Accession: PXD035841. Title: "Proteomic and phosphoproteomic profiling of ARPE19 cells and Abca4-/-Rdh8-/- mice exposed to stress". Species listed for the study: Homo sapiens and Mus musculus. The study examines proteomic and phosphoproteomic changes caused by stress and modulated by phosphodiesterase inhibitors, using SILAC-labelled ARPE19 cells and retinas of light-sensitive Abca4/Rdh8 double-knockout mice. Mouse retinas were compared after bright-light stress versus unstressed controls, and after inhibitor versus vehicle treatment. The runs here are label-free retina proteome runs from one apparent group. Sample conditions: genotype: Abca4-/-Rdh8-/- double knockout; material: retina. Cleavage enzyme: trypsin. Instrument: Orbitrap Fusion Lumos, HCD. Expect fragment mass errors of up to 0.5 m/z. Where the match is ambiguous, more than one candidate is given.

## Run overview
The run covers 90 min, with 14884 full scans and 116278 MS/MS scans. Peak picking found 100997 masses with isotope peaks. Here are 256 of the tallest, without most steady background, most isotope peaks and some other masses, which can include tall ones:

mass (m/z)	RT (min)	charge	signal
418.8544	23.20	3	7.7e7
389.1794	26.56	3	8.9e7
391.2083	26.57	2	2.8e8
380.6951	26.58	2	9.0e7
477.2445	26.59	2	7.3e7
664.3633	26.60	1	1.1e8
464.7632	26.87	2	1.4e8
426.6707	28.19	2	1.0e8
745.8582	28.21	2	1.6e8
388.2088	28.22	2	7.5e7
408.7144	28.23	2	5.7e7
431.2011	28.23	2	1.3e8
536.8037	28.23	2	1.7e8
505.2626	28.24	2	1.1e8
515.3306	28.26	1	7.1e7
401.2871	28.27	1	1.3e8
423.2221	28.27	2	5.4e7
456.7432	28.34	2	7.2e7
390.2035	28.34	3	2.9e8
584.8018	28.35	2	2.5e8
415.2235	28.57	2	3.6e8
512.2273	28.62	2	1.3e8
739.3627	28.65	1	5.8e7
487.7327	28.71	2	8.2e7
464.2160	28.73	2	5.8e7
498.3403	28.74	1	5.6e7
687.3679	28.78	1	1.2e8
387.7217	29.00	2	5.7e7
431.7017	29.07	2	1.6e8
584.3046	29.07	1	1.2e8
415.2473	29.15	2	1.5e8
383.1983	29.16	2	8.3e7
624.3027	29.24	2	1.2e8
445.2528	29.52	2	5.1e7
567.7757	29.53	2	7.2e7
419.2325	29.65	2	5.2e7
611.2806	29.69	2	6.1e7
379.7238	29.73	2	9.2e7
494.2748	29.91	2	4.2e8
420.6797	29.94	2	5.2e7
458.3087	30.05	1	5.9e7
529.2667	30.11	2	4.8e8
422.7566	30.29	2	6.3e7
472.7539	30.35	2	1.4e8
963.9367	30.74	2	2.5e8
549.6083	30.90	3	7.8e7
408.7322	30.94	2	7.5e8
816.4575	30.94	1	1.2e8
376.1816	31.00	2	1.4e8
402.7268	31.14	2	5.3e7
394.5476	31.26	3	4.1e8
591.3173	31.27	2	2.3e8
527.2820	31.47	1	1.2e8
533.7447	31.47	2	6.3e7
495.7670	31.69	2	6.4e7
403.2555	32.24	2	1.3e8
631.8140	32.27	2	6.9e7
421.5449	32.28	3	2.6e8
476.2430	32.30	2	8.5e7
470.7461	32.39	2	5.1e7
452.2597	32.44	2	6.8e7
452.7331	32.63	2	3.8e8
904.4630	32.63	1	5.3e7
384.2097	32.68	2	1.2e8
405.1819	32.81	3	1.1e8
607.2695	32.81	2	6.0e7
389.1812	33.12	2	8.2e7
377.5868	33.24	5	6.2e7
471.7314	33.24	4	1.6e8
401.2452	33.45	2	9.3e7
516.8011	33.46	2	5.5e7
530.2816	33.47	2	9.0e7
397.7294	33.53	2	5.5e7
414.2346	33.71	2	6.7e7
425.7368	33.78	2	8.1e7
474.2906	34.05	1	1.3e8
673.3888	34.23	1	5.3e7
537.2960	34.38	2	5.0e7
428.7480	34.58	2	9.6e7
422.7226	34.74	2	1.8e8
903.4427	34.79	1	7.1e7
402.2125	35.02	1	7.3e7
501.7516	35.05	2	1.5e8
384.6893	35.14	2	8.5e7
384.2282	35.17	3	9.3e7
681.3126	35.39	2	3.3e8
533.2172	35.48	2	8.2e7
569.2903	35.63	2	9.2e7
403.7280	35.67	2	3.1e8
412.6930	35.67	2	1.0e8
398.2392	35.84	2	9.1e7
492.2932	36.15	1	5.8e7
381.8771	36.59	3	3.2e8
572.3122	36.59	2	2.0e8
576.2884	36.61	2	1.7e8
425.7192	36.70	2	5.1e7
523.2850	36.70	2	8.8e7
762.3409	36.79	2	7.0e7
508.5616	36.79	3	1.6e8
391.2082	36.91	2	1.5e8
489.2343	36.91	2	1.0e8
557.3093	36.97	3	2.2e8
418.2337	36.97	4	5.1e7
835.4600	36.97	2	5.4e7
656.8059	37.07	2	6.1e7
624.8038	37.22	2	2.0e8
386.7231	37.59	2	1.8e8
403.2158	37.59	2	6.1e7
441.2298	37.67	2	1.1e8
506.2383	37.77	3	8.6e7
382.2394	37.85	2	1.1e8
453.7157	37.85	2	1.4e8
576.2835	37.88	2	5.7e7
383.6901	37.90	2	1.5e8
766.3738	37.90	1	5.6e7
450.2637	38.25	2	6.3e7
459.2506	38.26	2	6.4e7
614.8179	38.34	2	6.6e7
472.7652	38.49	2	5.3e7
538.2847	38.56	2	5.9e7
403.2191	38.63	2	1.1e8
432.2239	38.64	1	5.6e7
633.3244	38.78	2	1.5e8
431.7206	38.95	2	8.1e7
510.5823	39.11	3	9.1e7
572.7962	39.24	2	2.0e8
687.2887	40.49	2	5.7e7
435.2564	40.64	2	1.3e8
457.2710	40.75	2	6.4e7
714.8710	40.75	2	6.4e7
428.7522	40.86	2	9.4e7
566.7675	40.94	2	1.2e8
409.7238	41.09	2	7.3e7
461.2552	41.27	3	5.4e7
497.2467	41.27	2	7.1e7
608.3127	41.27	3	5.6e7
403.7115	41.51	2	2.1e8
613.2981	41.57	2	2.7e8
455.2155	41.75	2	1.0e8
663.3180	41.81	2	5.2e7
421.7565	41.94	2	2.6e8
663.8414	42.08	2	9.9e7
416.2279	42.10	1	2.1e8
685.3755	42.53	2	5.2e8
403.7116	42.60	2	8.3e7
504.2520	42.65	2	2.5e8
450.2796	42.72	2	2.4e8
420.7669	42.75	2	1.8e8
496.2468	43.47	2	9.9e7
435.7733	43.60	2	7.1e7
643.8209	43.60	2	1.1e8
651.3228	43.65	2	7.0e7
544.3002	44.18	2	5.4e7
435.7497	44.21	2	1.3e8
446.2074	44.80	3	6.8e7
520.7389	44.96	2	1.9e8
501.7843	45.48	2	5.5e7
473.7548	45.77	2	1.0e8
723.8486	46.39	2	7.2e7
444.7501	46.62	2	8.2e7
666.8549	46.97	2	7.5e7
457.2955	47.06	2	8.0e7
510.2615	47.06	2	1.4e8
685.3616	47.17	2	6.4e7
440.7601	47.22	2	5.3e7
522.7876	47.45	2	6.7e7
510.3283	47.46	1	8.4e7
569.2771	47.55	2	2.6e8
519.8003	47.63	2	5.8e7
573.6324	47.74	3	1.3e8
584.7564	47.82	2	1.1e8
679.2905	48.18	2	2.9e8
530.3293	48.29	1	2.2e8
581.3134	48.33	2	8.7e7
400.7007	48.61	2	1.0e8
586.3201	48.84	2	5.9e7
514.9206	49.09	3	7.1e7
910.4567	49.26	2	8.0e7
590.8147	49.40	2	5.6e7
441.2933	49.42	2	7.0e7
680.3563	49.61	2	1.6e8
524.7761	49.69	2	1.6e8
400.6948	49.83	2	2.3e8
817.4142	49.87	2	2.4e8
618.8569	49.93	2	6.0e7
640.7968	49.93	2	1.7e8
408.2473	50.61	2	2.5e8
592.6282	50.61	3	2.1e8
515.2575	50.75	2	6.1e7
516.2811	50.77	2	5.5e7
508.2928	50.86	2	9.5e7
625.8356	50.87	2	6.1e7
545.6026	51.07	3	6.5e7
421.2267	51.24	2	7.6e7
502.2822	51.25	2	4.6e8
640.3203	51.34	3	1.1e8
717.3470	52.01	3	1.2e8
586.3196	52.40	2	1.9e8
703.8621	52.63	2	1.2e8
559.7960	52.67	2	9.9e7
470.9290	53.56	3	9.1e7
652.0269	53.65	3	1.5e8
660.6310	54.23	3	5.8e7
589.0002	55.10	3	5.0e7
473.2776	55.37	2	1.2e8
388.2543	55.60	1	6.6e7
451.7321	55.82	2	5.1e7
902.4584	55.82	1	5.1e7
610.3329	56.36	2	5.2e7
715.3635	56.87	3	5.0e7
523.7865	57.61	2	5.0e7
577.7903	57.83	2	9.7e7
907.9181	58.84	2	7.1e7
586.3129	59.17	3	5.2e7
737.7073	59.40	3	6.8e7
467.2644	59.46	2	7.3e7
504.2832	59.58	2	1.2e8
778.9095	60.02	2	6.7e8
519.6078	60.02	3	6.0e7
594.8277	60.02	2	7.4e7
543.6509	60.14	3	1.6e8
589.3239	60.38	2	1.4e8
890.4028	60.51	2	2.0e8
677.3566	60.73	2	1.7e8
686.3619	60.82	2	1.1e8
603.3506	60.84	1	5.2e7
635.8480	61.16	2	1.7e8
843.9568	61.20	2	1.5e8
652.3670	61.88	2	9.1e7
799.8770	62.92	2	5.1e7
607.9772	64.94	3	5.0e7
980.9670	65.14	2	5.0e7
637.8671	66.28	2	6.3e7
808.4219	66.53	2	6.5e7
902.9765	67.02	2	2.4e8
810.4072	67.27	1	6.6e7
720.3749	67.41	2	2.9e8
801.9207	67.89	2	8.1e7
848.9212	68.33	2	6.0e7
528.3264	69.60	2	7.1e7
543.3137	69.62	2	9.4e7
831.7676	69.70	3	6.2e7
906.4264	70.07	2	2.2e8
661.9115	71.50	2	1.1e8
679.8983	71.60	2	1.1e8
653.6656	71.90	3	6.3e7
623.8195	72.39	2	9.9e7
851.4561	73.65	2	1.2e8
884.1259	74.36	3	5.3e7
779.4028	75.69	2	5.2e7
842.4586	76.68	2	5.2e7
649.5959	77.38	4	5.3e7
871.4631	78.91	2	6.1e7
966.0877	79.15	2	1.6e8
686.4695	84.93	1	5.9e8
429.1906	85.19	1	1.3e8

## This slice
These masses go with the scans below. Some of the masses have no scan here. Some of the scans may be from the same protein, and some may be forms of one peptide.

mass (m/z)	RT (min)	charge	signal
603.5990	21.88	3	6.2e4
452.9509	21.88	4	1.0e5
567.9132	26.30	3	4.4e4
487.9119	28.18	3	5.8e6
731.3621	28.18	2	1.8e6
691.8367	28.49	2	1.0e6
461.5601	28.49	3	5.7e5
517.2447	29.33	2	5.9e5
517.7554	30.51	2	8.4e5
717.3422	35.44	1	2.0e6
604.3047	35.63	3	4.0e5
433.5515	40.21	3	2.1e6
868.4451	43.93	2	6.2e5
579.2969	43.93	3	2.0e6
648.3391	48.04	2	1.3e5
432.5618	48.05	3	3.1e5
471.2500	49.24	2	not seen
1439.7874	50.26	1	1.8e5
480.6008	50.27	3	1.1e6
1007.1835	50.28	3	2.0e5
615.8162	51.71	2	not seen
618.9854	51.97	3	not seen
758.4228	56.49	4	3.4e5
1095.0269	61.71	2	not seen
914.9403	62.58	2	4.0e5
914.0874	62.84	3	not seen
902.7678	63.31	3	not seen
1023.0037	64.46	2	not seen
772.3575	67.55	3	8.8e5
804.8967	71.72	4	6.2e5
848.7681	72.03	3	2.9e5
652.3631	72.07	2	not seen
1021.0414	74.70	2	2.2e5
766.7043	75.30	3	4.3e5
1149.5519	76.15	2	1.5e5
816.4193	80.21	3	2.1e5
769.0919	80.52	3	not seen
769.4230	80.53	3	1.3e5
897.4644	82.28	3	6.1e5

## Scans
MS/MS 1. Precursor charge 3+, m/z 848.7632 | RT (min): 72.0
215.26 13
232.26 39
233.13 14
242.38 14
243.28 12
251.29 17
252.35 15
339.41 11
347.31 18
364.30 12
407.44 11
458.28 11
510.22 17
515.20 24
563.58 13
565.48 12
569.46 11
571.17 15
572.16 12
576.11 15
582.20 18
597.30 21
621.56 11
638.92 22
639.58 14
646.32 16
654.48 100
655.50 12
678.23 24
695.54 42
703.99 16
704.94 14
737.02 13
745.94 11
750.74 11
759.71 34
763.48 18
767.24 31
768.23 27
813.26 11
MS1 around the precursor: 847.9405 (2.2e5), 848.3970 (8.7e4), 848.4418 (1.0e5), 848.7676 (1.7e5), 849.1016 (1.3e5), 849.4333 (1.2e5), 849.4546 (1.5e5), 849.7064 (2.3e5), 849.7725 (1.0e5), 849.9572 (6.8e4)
Interpreted peaks: 232.26 y2 +GR, 347.31 y3 +N(deam), 510.22 y4 +Y, 597.30 y5 +S, 654.48 y6 +G, 767.24 y7 +L, 251.29 b2 +LH, 364.30 b3 +I, 563.58 b5 +AQ, 678.23 b6 +D, 638.92 b11^2, 695.54 b12^2 +L, 759.71 b13^2 +Q, 655.50 y6+i
Top hit: LHIAQDINQENLQLFLGSYN(deam)GR, probability 0.90
From: Protein NDRG3 (Ndrg3, Q9QYF9)

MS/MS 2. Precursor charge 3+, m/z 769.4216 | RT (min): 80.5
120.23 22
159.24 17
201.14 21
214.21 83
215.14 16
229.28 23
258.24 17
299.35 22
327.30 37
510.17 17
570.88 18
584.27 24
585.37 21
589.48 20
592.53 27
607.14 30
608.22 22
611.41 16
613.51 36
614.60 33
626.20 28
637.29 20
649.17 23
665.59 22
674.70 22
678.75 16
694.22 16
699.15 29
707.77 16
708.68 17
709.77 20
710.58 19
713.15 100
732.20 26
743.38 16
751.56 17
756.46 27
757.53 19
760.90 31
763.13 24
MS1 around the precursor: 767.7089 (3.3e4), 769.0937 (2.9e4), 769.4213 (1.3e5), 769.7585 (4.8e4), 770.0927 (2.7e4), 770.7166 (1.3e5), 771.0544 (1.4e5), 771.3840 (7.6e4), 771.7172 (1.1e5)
Interpreted peaks: nothing assigned
Top hit: unassigned

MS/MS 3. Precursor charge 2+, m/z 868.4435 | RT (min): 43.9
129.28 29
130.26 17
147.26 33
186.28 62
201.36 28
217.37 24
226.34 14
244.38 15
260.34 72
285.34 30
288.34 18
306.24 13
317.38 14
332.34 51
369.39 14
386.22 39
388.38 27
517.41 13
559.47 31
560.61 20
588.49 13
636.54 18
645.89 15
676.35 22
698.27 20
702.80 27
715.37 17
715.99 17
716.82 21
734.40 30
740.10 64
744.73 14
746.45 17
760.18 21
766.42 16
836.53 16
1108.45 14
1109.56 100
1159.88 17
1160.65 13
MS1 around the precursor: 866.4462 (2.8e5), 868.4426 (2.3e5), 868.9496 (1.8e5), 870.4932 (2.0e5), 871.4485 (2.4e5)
Interpreted peaks: 147.26 y1 +K, 260.34 y2 +L, 559.47 y5 +PSD, 715.37 y6 +R, 715.99 y13^2, 766.42 y14^2 +T, 306.24 b3 +GFT, 129.28 y1-H2O, 288.34 b3-H2O
Top hit: GFTM(ox)QQAAGLRPSDLK, probability 0.90
From: Retinaldehyde-binding protein 1 (Rlbp1, Q9Z275)

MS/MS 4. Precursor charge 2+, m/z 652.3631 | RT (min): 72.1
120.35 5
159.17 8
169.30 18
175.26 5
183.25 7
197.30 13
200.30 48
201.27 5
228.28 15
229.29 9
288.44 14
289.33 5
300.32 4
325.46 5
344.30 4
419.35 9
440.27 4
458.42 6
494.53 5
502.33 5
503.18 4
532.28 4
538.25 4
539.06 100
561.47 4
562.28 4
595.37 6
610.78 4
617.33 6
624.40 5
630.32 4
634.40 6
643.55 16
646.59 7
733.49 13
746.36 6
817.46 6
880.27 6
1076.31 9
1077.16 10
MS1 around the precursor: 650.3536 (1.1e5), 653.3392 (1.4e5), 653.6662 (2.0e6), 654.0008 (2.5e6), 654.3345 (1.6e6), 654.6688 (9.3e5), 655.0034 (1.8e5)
Interpreted peaks: 175.26 y1 +R, 419.35 y3 +PF, 532.28 y4 +L, 646.59 y5 +N, 733.49 y6 +S, 539.06 y9^2 +PVF, 595.37 y10^2 +L, 228.28 b2 +NL, 325.46 b3 +P, 200.30 a2, 643.55 prec-H2O^2, 120.35 Imm-F
Top hit: NLPVFSNLPFR, probability 0.99
From: Photoreceptor-specific nuclear receptor (Nr2e3, Q9QXZ7)

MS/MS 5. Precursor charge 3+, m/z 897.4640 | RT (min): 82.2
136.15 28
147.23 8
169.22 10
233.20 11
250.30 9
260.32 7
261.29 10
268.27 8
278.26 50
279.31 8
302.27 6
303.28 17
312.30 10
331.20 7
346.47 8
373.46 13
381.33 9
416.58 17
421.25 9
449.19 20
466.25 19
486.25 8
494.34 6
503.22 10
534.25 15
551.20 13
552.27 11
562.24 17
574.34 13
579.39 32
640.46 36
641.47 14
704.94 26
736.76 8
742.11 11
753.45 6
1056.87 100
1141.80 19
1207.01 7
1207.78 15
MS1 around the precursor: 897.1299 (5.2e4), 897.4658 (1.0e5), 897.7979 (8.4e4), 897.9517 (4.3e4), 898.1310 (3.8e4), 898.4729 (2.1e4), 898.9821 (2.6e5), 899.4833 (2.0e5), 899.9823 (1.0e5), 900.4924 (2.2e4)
Interpreted peaks: 147.23 y1 +K, 260.32 y2 +L, 373.46 y3 +I, 640.46 y6 +PAV, 753.45 y7 +L, 416.58 y11^3, 278.26 b2 +YN, 466.25 b4 +MG, 579.39 b5 +L, 261.29 b2-NH3, 449.19 b4-NH3, 562.24 b5-NH3, 250.30 a2, 381.33 a3, 136.15 Imm-Y, 641.47 y6+i
Top hit: YNMGLPVDFDQYNELHLPAVILK at M+1, probability 0.55; or YNMGLPVDFDQ(deam)YNELHLPAVILK, probability 0.20; or YNMGLPVDFDQYN(deam)ELHLPAVILK, probability 0.10
From: Rho GTPase-activating protein 1 (Arhgap1, Q5FWK3)

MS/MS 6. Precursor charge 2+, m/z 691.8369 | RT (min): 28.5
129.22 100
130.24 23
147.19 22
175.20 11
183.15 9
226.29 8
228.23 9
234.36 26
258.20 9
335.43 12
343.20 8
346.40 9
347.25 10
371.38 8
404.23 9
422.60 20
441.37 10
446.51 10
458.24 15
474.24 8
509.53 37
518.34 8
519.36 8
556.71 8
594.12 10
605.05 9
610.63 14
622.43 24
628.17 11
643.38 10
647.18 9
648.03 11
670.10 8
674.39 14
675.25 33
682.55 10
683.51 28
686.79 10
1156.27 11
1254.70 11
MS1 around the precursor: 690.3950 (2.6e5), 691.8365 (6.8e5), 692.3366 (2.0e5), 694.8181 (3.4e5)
Interpreted peaks: 147.19 y1 +K, 234.36 y2 +S, 335.43 y3 +T, 422.60 y4 +S, 509.53 y5 +S, 622.43 y6 +L, 1254.70 y12, 628.17 y12^2, 228.23 b2 +KV, 343.20 b3 +D, 458.24 b4 +D, 129.22 y1-H2O, 404.23 y4-H2O, 441.37 b4-NH3
Top hit: KVDDSSELSSTSK, probability 0.99
From: Medium-wave-sensitive opsin 1 (Opn1mw, O35599)

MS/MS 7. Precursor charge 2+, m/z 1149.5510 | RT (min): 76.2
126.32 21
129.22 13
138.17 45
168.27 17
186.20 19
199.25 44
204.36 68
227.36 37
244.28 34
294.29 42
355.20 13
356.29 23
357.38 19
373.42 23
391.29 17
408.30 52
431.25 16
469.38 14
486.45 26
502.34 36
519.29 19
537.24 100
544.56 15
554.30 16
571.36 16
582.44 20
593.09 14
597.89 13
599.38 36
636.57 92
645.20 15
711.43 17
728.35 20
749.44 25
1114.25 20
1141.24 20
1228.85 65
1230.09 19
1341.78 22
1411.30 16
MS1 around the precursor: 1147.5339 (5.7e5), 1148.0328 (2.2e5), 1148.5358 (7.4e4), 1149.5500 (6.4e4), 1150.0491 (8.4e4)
Interpreted peaks: 294.29 y2 +FK, 408.30 y3 +N, 537.24 y4 +E, 636.57 y5 +V, 749.44 y6 +I, 1228.85 y10, 1341.78 y11 +I, 227.36 b2 +LL, 356.29 b3 +E, 599.38 b5 +NE, 728.35 b6 +E, 129.22 y1-H2O, 391.29 y3-NH3, 519.29 y4-H2O, 582.44 b5-NH3, 711.43 b6-NH3, 199.25 a2, 571.36 a5
Top hit: LLENEETQIN(deam)GFC(cam)IVENFK, probability 0.80
From: Retinaldehyde-binding protein 1 (Rlbp1, Q9Z275), if the peptide is right

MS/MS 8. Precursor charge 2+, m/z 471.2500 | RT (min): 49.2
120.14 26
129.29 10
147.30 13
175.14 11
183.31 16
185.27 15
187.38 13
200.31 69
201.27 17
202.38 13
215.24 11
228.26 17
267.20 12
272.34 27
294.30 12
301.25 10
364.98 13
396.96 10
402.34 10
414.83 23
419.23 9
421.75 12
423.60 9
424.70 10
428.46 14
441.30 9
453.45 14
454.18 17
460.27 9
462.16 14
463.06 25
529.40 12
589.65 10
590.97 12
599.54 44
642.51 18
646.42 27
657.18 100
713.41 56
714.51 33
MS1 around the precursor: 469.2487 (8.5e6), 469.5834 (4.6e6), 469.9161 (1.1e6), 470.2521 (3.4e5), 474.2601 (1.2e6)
Interpreted peaks: 175.14 y1 +R, 714.51 y6, 228.26 b2 +AR, 428.46 b4 +TV, 294.30 y2-H2O, 200.31 a2, 301.25 a3
Top hit: ARTVSDHR, probability 0.45; or NIGNTFFK at M+1, probability 0.20
From: IQ domain-containing protein N (IQCN, Q9H0B3, Homo sapiens), if the peptide is right

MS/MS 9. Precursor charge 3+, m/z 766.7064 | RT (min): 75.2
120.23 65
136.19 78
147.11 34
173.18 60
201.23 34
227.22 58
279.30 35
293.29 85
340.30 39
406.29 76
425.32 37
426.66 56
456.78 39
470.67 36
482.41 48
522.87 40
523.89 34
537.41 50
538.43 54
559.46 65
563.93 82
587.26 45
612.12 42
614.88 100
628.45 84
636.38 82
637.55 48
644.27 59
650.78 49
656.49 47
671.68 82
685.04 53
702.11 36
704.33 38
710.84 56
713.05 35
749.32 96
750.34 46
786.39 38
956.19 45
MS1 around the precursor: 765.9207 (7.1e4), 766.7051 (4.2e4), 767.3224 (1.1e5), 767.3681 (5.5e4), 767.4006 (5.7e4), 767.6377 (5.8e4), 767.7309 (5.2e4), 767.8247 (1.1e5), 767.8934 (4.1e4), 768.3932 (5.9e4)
Interpreted peaks: 147.11 y1 +K, 537.41 y4 +ENF, 636.38 y5 +V, 749.32 y6 +I, 614.88 y10^2, 671.68 y11^2 +I, 227.22 b2 +LL, 120.23 Imm-F, 750.34 y6+i
Top hit: LLENEETQIN(deam)GFC(cam)IVENFK, probability 0.60; or LLENEETQINGFC(cam)IVEN(deam)FK, probability 0.05
From: Retinaldehyde-binding protein 1 (Rlbp1, Q9Z275), if the peptide is right

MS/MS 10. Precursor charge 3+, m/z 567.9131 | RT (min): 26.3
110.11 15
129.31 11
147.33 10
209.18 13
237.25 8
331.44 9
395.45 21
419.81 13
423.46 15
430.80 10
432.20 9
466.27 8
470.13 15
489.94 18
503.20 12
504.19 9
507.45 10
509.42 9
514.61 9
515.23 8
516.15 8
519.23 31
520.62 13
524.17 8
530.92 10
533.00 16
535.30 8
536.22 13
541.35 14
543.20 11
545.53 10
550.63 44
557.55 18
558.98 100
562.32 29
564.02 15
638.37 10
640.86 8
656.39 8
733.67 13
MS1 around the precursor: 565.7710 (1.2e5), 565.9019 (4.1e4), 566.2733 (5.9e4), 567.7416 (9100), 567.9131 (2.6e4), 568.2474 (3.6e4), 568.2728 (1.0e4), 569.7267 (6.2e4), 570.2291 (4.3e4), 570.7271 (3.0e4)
Interpreted peaks: 432.20 y7^2, 733.67 y12^2, 237.25 b2 +HV, 519.23 b13^3, 515.23 y4-H2O, 640.86 b11-H2O^2, 209.18 a2
Top hit: HVEDEDNDSKEQEK, probability 0.90
From: Ceramide kinase (Cerk, Q8K4Q7)

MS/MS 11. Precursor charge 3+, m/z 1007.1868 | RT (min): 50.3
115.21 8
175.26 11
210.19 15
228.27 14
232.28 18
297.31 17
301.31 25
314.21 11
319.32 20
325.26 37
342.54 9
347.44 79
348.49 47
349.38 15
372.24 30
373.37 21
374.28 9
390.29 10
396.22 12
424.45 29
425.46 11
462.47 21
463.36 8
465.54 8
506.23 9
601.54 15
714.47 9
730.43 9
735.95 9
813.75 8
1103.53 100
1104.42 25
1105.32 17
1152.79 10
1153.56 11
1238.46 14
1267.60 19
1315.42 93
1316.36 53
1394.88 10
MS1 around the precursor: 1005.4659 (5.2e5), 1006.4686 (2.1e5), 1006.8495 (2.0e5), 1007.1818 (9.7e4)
Interpreted peaks: 175.26 y1 +R, 373.37 y3 +PT, 462.47 y8^2, 1103.53 y20^2, 735.95 y20^3, 1152.79 y21^2 +V, 232.28 b2 +AC(cam), 319.32 b3 +S, 390.29 b4 +A, 601.54 b7 +PGG, 714.47 b8 +L, 301.31 b3-H2O, 372.24 b4-H2O
Top hit: AC(cam)SAPGGLVPSEKPPTMSQAQPSIPRPTR at M+2, probability 0.50; or AC(cam)SAPGGLVPSEKPPTMSQ(deam)AQPSIPRPTR at M+1, probability 0.20; or AC(cam)SAPGGLVPSEKPPTMSQAQ(deam)PSIPRPTR at M+1, probability 0.20
From: Phospholipid transfer protein C2CD2L (C2cd2l, Q80X80)

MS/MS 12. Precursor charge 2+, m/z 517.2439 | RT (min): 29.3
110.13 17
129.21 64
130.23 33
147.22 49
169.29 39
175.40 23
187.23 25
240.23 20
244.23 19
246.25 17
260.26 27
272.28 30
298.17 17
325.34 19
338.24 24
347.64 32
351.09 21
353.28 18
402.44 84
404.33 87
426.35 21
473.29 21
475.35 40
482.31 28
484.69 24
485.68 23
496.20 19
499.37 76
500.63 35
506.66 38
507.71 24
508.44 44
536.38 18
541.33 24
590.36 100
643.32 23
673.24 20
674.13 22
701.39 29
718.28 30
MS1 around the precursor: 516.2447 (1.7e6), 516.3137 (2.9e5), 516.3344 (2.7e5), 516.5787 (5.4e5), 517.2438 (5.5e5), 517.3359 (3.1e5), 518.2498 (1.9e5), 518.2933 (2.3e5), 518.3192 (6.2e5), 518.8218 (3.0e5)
Interpreted peaks: 147.22 y1 +K, 260.26 y2 +L, 404.33 y4 +GS, 475.35 y5 +A, 590.36 y6 +D, 187.23 b2 +EG, 129.21 y1-H2O, 701.39 y7-NH3, 298.17 b3-H2O, 541.33 b5-H2O, 508.44 prec-H2O^2
Top hit: EGEQDAGSLK, probability 0.99
From: Zinc finger CCCH domain-containing protein 4 (Zc3h4, Q6ZPZ3)

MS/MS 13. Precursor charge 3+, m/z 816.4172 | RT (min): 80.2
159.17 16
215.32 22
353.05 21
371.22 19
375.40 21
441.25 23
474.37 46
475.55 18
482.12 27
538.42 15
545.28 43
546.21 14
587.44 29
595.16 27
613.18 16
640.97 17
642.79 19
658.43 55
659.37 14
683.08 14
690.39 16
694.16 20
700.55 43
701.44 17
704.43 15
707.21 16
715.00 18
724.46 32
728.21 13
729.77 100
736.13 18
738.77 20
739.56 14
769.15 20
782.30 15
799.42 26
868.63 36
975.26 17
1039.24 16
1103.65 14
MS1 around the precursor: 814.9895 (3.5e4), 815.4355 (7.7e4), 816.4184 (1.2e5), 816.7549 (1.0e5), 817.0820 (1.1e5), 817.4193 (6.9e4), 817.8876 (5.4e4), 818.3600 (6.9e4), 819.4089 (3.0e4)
Interpreted peaks: nothing assigned
Top hit: unknown

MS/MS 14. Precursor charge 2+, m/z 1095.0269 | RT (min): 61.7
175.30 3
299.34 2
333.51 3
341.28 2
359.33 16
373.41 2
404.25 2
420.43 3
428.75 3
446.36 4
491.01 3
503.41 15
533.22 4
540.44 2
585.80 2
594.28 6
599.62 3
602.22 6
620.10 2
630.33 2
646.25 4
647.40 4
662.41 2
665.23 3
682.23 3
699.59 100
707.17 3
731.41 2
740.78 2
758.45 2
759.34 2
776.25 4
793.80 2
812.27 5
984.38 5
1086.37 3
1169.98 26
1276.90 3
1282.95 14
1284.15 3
Interpreted peaks: 359.33 y3 +PSR, 446.36 y4 +S, 503.41 y5 +G, 699.59 y7 +PV, 1169.98 y12, 1282.95 y13 +L, 594.28 b6, 665.23 b7 +A, 341.28 y3-H2O, 404.25 b4-H2O, 776.25 b8-H2O, 1086.37 prec-H2O^2
Top hit: SSSC(cam)GDAELLGQATLPVGSPSR, probability 0.99
From: Phospholipid transfer protein C2CD2L (C2cd2l, Q80X80)

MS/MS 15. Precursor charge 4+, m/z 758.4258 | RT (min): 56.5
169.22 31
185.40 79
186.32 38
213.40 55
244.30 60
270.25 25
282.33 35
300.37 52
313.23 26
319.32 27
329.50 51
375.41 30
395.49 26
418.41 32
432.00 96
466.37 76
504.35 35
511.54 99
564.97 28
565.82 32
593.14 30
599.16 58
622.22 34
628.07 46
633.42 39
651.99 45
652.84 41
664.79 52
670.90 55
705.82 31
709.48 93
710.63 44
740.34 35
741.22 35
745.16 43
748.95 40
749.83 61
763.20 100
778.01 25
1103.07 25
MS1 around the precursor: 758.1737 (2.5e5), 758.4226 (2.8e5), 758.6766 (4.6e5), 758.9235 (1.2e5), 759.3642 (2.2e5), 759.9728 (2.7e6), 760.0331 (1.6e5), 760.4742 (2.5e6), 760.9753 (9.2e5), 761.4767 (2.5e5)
Interpreted peaks: 244.30 y2 +PK, 709.48 y7, 511.54 y10^2 +PSQ, 466.37 b4, 282.33 b5^2 +P, 375.41 b6^2 +W, 432.00 b7^2 +I, 593.14 b10^2 +PKP, 763.20 b13^2 +VQI, 599.16 b16^3 +PAT, 628.07 b17^3 +S, 710.63 y7+i
Top hit: RGDHPWIPKPVQIPATSQPSQPVLGVPK at M+1, probability 0.85
From: Microtubule-associated protein 6 (Map6, Q7TSJ2)

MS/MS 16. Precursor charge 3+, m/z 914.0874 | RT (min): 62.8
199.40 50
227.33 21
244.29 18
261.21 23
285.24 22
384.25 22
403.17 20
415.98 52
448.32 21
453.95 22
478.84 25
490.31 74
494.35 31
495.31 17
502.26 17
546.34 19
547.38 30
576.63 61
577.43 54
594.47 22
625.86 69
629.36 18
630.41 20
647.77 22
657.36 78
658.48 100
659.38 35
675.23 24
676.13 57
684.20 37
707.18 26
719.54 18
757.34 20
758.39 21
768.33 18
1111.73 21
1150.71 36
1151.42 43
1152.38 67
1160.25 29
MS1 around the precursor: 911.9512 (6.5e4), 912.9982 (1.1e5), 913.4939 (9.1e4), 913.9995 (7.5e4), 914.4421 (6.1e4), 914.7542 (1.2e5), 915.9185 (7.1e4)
Interpreted peaks: 490.31 y4, 415.98 y7^2 +PSR, 625.86 y11^2, 768.33 y14^2 +ATL, 1160.25 y22^2, 629.36 y5-NH3, 719.54 y14-H3PO4^2
Top hit: SSSC(cam)GDAELLGQATLPVGS(ph)PSRPMSR, probability 0.75; or SSSC(cam)GDAELLGQATLPVGSPS(ph)RPMSR, probability 0.05
From: Phospholipid transfer protein C2CD2L (C2cd2l, Q80X80), if the peptide is right

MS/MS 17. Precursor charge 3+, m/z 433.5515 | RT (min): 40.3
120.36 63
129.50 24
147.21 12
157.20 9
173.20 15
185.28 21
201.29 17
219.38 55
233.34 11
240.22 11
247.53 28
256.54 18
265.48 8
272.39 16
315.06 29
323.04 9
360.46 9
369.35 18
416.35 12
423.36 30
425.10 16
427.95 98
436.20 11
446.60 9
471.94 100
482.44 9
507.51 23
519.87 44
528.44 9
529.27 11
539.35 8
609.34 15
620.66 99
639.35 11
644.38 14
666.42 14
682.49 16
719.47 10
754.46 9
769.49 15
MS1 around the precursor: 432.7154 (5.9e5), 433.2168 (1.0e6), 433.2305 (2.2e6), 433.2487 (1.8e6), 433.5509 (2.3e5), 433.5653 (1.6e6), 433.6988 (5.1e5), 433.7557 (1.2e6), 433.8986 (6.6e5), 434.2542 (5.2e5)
Interpreted peaks: 147.21 y1 +K, 173.20 y3^2 +TP, 416.35 y4 +A, 436.20 y9^2, 769.49 b7, 539.35 b5-H2O, 528.44 y11^2 or b11^2, 427.95 prec-H2O^3
Top hit: RSSPEPDGGATPK, probability 0.50
From: SH2B adapter protein 2 (Sh2b2, Q9JID9), if the peptide is right

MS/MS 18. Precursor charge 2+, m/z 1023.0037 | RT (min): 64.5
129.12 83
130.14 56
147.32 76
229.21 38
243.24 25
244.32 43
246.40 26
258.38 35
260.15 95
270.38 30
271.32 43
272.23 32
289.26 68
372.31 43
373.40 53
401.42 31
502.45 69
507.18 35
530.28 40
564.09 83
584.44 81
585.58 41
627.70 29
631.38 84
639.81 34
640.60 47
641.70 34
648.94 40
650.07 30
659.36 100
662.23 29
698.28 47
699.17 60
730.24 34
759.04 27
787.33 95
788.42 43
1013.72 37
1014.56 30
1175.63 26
Interpreted peaks: 147.32 y1 +K, 260.15 y2 +I, 373.40 y3 +L, 502.45 y4 +E, 631.38 y5 +E, 401.42 b3 +ERD, 530.28 b4 +E, 659.36 b5 +E, 787.33 b6 +Q, 564.09 b9^2 +PEL, 129.12 y1-H2O, 243.24 y2-NH3, 258.38 a2, 1013.72 prec-H2O^2, 788.42 b6+i
Top hit: ERDEEQPELSTVEELIK at M+1, probability 0.80; or ERDEEQ(deam)PELSTVEELIK, probability 0.05
From: Phospholipid transfer protein C2CD2L (C2cd2l, Q80X80)

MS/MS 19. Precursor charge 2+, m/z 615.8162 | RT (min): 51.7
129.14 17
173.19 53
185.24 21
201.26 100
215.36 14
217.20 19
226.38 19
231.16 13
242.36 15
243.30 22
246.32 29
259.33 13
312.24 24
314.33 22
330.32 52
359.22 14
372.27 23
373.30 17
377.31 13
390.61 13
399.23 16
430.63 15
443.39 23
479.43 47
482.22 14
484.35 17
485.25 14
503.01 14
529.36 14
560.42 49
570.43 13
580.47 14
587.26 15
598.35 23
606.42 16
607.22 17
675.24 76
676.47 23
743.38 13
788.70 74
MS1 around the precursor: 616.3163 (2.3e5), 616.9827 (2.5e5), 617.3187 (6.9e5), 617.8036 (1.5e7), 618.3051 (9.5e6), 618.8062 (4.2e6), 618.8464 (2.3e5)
Interpreted peaks: 560.42 y5, 788.70 y7 +LD, 580.47 y10^2 +EEL, 201.26 b2 +AE, 330.32 b3 +E, 443.39 b4 +L, 312.24 b3-H2O, 173.19 a2, 607.22 prec-H2O^2
Top hit: AEELLDGIQDK, probability 0.99
From: N-acetylneuraminate lyase (Npl, Q9DCJ9)

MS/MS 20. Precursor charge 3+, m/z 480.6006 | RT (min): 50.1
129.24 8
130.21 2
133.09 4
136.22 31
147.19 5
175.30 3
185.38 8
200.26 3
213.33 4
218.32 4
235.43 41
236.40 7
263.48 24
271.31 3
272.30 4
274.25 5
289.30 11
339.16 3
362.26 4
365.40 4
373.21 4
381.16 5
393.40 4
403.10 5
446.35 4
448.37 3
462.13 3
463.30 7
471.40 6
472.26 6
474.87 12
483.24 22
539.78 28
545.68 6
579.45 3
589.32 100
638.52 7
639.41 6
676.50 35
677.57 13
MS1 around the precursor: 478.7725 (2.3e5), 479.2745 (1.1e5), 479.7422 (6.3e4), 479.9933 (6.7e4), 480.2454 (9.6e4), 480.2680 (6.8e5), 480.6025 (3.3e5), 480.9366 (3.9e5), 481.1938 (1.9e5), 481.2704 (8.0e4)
Interpreted peaks: 175.30 y1 +R, 579.45 y5, 676.50 y6 +P, 483.24 y8^2 +C(cam)K, 539.78 y9^2 +I, 589.32 y10^2 +V, 638.52 y11^2 +V, 362.26 b3 +YVV, 271.31 y2-NH3, 235.43 a2, 263.48 b2 or y7-NH3^3, 136.22 Imm-Y, 677.57 y6+i
Top hit: YVVIC(cam)KPFGSIR at M+1, probability 0.99
From: Short-wave-sensitive opsin 1 (Opn1sw, P51491)

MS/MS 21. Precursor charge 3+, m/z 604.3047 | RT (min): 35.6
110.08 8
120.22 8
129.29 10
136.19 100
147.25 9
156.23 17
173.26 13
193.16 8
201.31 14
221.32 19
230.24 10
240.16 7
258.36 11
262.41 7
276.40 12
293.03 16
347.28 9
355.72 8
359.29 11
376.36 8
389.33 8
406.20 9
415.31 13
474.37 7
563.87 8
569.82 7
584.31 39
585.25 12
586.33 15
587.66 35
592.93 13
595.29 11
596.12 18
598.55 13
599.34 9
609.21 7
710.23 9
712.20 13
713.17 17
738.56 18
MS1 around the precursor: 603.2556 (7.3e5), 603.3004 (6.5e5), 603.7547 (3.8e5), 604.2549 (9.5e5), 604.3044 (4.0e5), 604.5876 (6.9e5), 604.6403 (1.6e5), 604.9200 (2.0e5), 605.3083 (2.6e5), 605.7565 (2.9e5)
Interpreted peaks: 262.41 y2 +SR, 359.29 y3 +P, 584.31 y5 +PQ, 712.20 y7 +GA, 258.36 b2 +EK, 240.16 b2-H2O, 595.29 b6-NH3, 569.82 b12-H2O^2, 230.24 a2, 598.55 prec-H2O^3, 585.25 y5+i
Top hit: EKPLSGGDSEVGAPQPSR, probability 0.75

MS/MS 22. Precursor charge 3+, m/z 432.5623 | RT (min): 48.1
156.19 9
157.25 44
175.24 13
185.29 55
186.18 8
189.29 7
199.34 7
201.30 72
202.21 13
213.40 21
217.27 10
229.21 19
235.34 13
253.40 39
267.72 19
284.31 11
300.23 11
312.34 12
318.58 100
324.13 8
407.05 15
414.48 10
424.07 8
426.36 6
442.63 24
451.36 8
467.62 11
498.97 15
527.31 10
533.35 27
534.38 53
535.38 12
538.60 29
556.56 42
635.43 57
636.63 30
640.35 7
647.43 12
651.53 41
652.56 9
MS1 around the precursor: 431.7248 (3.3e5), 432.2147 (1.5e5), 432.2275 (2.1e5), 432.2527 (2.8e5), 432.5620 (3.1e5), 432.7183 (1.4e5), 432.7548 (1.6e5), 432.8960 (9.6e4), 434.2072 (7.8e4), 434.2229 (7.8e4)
Interpreted peaks: 175.24 y1 +R, 312.34 y2 +H, 426.36 y3 +N, 527.31 y4 +T, 640.35 y5 +L, 407.05 y7^2 +GD, 442.63 y8^2 +A, 498.97 y9^2 +L, 556.56 y10^2 +D, 185.29 b2 +AL, 300.23 b3 +D, 157.25 a2 or y1-H2O
Top hit: ALDLAGDLTNHR, probability 0.99
From: Nuclear protein MDM1 (Mdm1, Q9D067)

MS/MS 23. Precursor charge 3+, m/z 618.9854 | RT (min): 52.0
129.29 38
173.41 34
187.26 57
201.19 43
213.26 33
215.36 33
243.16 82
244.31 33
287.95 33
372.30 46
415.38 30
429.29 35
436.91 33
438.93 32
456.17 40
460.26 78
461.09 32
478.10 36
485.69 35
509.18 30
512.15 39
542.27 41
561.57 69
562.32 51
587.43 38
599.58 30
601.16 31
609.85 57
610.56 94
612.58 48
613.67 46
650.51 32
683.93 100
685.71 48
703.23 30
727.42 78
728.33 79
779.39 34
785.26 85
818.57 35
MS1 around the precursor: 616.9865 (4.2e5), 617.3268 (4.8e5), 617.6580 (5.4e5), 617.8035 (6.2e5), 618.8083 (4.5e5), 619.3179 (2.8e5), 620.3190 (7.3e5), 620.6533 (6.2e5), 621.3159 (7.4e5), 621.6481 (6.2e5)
Interpreted peaks: 372.30 y3 +PQK, 703.23 y6 +PSF, 683.93 y12^2, 727.42 y13^2 +S, 785.26 y14^2 +D, 561.57 y15^3 +L, 512.15 b10^2
Top hit: GDLDSGLDHLKPSFPQK at M+1, probability 0.90
From: X-ray repair cross-complementing protein 5 (Xrcc5, P27641)

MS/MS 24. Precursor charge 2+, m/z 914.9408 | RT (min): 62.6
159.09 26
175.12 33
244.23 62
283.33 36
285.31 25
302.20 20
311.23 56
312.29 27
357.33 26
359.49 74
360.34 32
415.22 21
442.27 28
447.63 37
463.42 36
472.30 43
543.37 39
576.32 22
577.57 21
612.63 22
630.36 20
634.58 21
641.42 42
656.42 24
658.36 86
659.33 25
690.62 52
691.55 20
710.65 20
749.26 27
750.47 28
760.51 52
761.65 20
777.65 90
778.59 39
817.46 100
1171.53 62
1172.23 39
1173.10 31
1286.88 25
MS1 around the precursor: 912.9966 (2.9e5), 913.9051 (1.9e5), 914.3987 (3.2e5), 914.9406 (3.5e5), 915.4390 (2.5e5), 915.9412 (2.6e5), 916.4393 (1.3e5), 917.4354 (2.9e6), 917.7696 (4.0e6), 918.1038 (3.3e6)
Interpreted peaks: 175.12 y1 +R, 463.42 y3 +QC(cam), 576.32 y4 +L, 760.51 y6 +PS, 817.46 y7 +G, 1171.53 y11, 1286.88 y12 +D, 244.23 b2 +WG, 357.33 b3 +L, 543.37 b5 +GE, 658.36 b6 +D, 630.36 a6, 659.33 b6+i, 761.65 y6+i
Top hit: WGLGEDPTGVGPSLQC(cam)R, probability 0.99
From: Photoreceptor-specific nuclear receptor (Nr2e3, Q9QXZ7)

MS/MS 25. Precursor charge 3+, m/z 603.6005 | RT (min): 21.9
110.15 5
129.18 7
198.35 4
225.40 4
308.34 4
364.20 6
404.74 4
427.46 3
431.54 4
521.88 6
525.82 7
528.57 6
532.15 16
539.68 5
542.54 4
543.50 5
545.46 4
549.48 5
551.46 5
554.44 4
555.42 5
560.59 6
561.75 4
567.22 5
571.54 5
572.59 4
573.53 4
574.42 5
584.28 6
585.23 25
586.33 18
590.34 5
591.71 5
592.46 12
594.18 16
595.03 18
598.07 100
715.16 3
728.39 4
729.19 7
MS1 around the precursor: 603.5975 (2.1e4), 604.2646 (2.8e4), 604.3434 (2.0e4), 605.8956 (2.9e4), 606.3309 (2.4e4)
Interpreted peaks: 364.20 y3 +C(cam)GK, 590.34 y5 +PE, 592.46 y10^2, 532.15 y14^3, 110.15 Imm-H
Top hit: QSHSGEKPHAC(cam)PEC(cam)GK, probability 0.90
From: Zinc finger protein 444 (ZNF444, Q8N0Y2, Homo sapiens)

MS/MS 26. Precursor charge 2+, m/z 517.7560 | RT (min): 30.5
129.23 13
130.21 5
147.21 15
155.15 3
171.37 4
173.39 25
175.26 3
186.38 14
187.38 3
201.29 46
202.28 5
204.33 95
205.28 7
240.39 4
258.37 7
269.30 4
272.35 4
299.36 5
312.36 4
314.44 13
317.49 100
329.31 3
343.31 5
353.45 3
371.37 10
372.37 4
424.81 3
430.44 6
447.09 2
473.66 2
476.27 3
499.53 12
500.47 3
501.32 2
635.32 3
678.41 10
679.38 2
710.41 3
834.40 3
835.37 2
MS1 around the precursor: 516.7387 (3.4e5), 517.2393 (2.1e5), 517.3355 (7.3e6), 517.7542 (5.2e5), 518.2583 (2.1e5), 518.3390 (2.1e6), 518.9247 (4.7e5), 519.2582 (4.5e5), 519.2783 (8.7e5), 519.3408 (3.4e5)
Interpreted peaks: 147.21 y1 +K, 476.27 y4 +TVE, 678.41 y6 +SD, 834.40 y8 +GV, 201.29 b2 +AE, 129.23 y1-H2O, 173.39 a2, 329.31 a4, 679.38 y6+i, 835.37 y8+i
Top hit: AEGVSDTVEK, probability 0.98
From: Nuclear protein MDM1 (Mdm1, Q9D067)

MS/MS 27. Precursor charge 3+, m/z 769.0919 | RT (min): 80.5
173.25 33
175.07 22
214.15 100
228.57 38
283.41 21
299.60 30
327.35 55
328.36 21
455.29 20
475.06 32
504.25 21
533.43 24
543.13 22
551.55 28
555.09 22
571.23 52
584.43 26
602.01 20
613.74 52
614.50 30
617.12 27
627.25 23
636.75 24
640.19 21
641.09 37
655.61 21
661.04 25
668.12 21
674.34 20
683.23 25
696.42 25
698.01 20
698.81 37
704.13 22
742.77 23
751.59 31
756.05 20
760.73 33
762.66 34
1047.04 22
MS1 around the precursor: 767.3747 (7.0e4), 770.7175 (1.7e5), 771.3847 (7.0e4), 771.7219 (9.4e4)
Interpreted peaks: 175.07 y1 +R, 504.25 y4 +IES, 698.81 y12^2, 762.66 y13^2 +Q, 551.55 y14^3 +Q, 1047.04 y18^2, 214.15 b2 +VN, 327.35 b3 +I
Top hit: VNIVDLQQVINVDLTHIESR, probability 0.90
From: E3 UFM1-protein ligase 1 (Ufl1, Q8CCJ3)

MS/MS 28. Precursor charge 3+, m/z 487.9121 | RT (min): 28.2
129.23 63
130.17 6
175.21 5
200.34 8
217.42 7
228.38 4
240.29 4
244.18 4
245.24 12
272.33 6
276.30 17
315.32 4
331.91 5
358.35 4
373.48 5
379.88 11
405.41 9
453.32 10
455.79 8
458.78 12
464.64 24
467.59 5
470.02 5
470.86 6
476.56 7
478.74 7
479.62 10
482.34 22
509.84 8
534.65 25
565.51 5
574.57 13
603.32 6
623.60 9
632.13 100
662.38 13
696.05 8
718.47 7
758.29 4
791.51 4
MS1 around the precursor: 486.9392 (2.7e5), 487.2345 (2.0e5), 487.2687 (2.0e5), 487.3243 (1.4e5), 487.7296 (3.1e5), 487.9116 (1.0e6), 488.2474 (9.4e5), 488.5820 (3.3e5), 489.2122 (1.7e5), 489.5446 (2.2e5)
Interpreted peaks: 175.21 y1 +R, 276.30 y2 +T, 405.41 y3 +E, 662.38 y5 +KE, 331.91 y5^2, 791.51 y6 +E, 453.32 y7^2 +N, 509.84 y8^2 +L, 574.57 y9^2 +E, 632.13 y10^2 +D, 696.05 y11^2 +K, 200.34 b2 +AK, 315.32 b3 +D, 565.51 y9-H2O^2, 464.64 y11^3 or b8^2, 482.34 prec-H2O^3
Top hit: AKDELNEKEETR, probability 0.99
From: Retinaldehyde-binding protein 1 (Rlbp1, Q9Z275)

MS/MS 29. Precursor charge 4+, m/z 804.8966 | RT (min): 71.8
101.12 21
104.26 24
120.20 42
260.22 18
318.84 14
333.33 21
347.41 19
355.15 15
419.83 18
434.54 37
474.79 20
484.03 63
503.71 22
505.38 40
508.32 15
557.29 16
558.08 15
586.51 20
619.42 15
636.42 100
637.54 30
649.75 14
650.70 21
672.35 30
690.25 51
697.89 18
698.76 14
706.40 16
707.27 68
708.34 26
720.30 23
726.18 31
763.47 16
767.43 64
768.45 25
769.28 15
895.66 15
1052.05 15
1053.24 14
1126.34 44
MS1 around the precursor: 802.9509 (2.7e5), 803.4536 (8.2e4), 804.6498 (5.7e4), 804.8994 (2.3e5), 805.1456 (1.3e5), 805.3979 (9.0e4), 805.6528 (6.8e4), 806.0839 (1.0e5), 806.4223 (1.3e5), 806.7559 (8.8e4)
Interpreted peaks: 260.22 y2 +LK, 347.41 y3 +S, 505.38 y5 +AS, 767.43 y7 +MM, 895.66 y8 +Q, 1052.05 y19^2, 508.32 b4, 419.83 b7^2 +QAM, 484.03 b8^2 +Q, 557.29 b9^2 +F, 649.75 b11^2 +GQ, 706.40 b12^2 +L, 101.12 a1, 318.84 b5^2 or y6^2, 619.42 y6-NH3 or b5-NH3, 636.42 y6 or b5, 104.26 Imm-M, 120.20 Imm-F, 768.45 y7+i
Top hit: QLHEQAMQFGQLLTHLDTTQQMMASSLK at M+1, probability 0.80
From: Dynactin subunit 2 (Dctn2, Q99KJ8), if the peptide is right

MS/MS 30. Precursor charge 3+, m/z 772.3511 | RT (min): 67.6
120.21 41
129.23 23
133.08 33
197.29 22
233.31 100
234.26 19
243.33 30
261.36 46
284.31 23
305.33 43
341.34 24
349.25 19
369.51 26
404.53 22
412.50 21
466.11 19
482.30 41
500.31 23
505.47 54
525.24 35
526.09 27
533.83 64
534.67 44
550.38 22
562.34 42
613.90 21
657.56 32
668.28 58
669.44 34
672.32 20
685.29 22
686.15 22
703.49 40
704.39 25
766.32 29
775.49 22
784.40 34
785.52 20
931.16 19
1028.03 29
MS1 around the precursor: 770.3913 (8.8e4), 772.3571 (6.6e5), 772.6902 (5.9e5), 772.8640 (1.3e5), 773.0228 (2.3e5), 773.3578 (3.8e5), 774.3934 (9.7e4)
Interpreted peaks: 305.33 y3 +GTK, 404.53 y4 +V, 505.47 y5 +T, 668.28 y6 +Y, 533.83 y9^2 +PDW, 562.34 y10^2 +G, 1028.03 y18^2, 261.36 b2 +FI, 657.56 b6, 129.23 y1-H2O, 243.33 b2-H2O, 233.31 a2, 120.21 Imm-F
Top hit: FIPEGLQC(cam)SC(cam)GPDWYTVGTK, probability 0.99
From: Short-wave-sensitive opsin 1 (Opn1sw, P51491)

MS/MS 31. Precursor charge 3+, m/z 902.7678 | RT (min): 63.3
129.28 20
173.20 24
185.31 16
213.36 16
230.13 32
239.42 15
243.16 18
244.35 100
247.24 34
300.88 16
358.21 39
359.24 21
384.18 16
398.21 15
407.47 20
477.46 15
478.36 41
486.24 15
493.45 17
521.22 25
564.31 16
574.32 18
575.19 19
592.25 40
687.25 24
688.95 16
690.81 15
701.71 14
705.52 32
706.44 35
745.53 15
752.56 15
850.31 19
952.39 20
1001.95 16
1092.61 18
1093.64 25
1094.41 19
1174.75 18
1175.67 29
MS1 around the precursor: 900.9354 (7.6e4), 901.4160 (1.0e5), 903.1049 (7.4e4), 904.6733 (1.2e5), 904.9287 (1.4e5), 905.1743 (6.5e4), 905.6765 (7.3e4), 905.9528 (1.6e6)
Interpreted peaks: 244.35 y2 +PK, 407.47 y3 +Y, 478.36 y4 +A, 706.44 y6 +VE, 1174.75 y23^2, 173.20 b2 +DG, 230.13 b3 +G, 358.21 b4 +Q, 521.22 b5 +Y, 592.25 b6 +A, 129.28 y1-H2O, 574.32 b6-H2O, 575.19 b6-NH3, 687.25 b7-H2O, 564.31 a6, 705.52 b7 or y21^3
Top hit: DGGQYALVAAC(cam)AAGGQGHAMIVEAYPK at M+1, probability 0.85
From: Trifunctional enzyme subunit beta, mitochondrial (Hadhb, Q99JY0)

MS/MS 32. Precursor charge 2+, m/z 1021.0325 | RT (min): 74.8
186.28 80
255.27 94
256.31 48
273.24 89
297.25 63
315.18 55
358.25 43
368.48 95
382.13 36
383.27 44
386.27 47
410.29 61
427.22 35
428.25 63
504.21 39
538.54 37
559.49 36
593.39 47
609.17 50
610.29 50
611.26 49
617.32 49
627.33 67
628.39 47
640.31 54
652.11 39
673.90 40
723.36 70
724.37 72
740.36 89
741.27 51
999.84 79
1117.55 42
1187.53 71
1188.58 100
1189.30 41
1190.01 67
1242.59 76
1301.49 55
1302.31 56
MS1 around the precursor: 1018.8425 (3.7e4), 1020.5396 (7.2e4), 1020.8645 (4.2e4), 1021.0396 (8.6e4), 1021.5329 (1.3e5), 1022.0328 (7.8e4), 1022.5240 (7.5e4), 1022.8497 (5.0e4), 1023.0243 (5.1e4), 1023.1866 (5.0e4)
Interpreted peaks: 1117.55 y11, 1188.58 y12 +A, 1301.49 y13 +I, 315.18 b3 +EAN, 428.25 b4 +L, 627.33 b6 +QA, 740.36 b7 +L, 410.29 b4-H2O, 723.36 b7-NH3, 559.49 y11^2 or y5, 741.27 b7+i, 1302.31 y13+i
Top hit: EANLQALIATGGDIN(deam)AAIER, probability 0.90
From: Ubiquilin-2 (Ubqln2, Q9QZM0) (or a close relative)

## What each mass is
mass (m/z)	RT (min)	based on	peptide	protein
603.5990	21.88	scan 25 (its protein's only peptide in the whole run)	QSHSGEKPHAC(cam)PEC(cam)GK	ZNF444 (rests on one peptide)
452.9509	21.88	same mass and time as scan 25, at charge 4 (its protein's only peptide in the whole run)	QSHSGEKPHAC(cam)PEC(cam)GK	ZNF444 (rests on one peptide)
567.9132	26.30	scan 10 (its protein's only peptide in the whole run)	HVEDEDNDSKEQEK	Cerk (rests on one peptide)
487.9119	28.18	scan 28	AKDELNEKEETR	Rlbp1
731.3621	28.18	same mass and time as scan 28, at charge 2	AKDELNEKEETR	Rlbp1
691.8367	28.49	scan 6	KVDDSSELSSTSK	Opn1mw
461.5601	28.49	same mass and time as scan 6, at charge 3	KVDDSSELSSTSK	Opn1mw
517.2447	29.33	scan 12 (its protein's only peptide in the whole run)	EGEQDAGSLK	Zc3h4 (rests on one peptide)
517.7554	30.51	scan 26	AEGVSDTVEK	Mdm1
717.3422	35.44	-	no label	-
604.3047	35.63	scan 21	EKPLSGGDSEVGAPQPSR (uncertain)	-
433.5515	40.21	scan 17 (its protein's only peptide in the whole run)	RSSPEPDGGATPK (uncertain)	Sh2b2, if the peptide is right (rests on one peptide)
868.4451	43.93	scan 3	GFTM(ox)QQAAGLRPSDLK	Rlbp1
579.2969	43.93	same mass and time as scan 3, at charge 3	GFTM(ox)QQAAGLRPSDLK	Rlbp1
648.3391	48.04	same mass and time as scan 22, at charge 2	ALDLAGDLTNHR	Mdm1
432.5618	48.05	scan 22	ALDLAGDLTNHR	Mdm1
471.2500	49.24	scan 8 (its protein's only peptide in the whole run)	ARTVSDHR (only a guess)	IQCN, if the peptide is right (rests on one peptide)
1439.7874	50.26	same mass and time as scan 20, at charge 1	YVVIC(cam)KPFGSIR at M+1	Opn1sw
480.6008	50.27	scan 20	YVVIC(cam)KPFGSIR at M+1	Opn1sw
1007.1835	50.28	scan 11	AC(cam)SAPGGLVPSEKPPTMSQAQPSIPRPTR at M+2 (uncertain)	C2cd2l
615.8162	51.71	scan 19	AEELLDGIQDK	Npl
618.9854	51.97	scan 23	GDLDSGLDHLKPSFPQK at M+1	Xrcc5
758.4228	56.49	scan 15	RGDHPWIPKPVQIPATSQPSQPVLGVPK at M+1	Map6
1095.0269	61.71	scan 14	SSSC(cam)GDAELLGQATLPVGSPSR	C2cd2l
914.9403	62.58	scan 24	WGLGEDPTGVGPSLQC(cam)R	Nr2e3
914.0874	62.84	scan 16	SSSC(cam)GDAELLGQATLPVGS(ph)PSRPMSR (uncertain)	C2cd2l, if the peptide is right
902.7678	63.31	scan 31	DGGQYALVAAC(cam)AAGGQGHAMIVEAYPK at M+1	Hadhb
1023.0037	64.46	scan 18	ERDEEQPELSTVEELIK at M+1 (uncertain)	C2cd2l
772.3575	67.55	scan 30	FIPEGLQC(cam)SC(cam)GPDWYTVGTK	Opn1sw
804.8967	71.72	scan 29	QLHEQAMQFGQLLTHLDTTQQMMASSLK at M+1 (uncertain)	Dctn2, if the peptide is right
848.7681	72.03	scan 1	LHIAQDINQENLQLFLGSYN(deam)GR	Ndrg3
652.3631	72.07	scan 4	NLPVFSNLPFR	Nr2e3
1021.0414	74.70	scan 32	EANLQALIATGGDIN(deam)AAIER	Ubqln2 (or a close relative)
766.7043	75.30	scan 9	LLENEETQIN(deam)GFC(cam)IVENFK (uncertain)	Rlbp1, if the peptide is right
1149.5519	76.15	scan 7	LLENEETQIN(deam)GFC(cam)IVENFK (uncertain)	Rlbp1, if the peptide is right
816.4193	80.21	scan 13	no label	-
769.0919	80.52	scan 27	VNIVDLQQVINVDLTHIESR	Ufl1
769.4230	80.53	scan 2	no label	-
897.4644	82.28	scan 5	YNMGLPVDFDQYNELHLPAVILK at M+1 (modification uncertain)	Arhgap1

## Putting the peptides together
- Scans 3 and 28: 2 peptides of Retinaldehyde-binding protein 1 (Rlbp1, Q9Z275). These scans cover residues 48-59 and 206-221 of its 317 residues. Scans 7 and 9 may belong here too.
- Scans 4 and 24: 2 peptides of Photoreceptor-specific nuclear receptor (Nr2e3, Q9QXZ7). These scans cover residues 25-41 and 224-234 of its 395 residues.
- Scans 11, 14 and 18: 3 peptides of Phospholipid transfer protein C2CD2L (C2cd2l, Q80X80). These scans cover residues 227-243, 259-287 and 356-377 of its 706 residues. Scan 16 may belong here too.
- Scans 20 and 30: 2 peptides of Short-wave-sensitive opsin 1 (Opn1sw, P51491). These scans cover residues 131-142 and 173-192 of its 346 residues.
- Scans 22 and 26: 2 peptides of Nuclear protein MDM1 (Mdm1, Q9D067). These scans cover residues 129-138 and 390-401 of its 708 residues.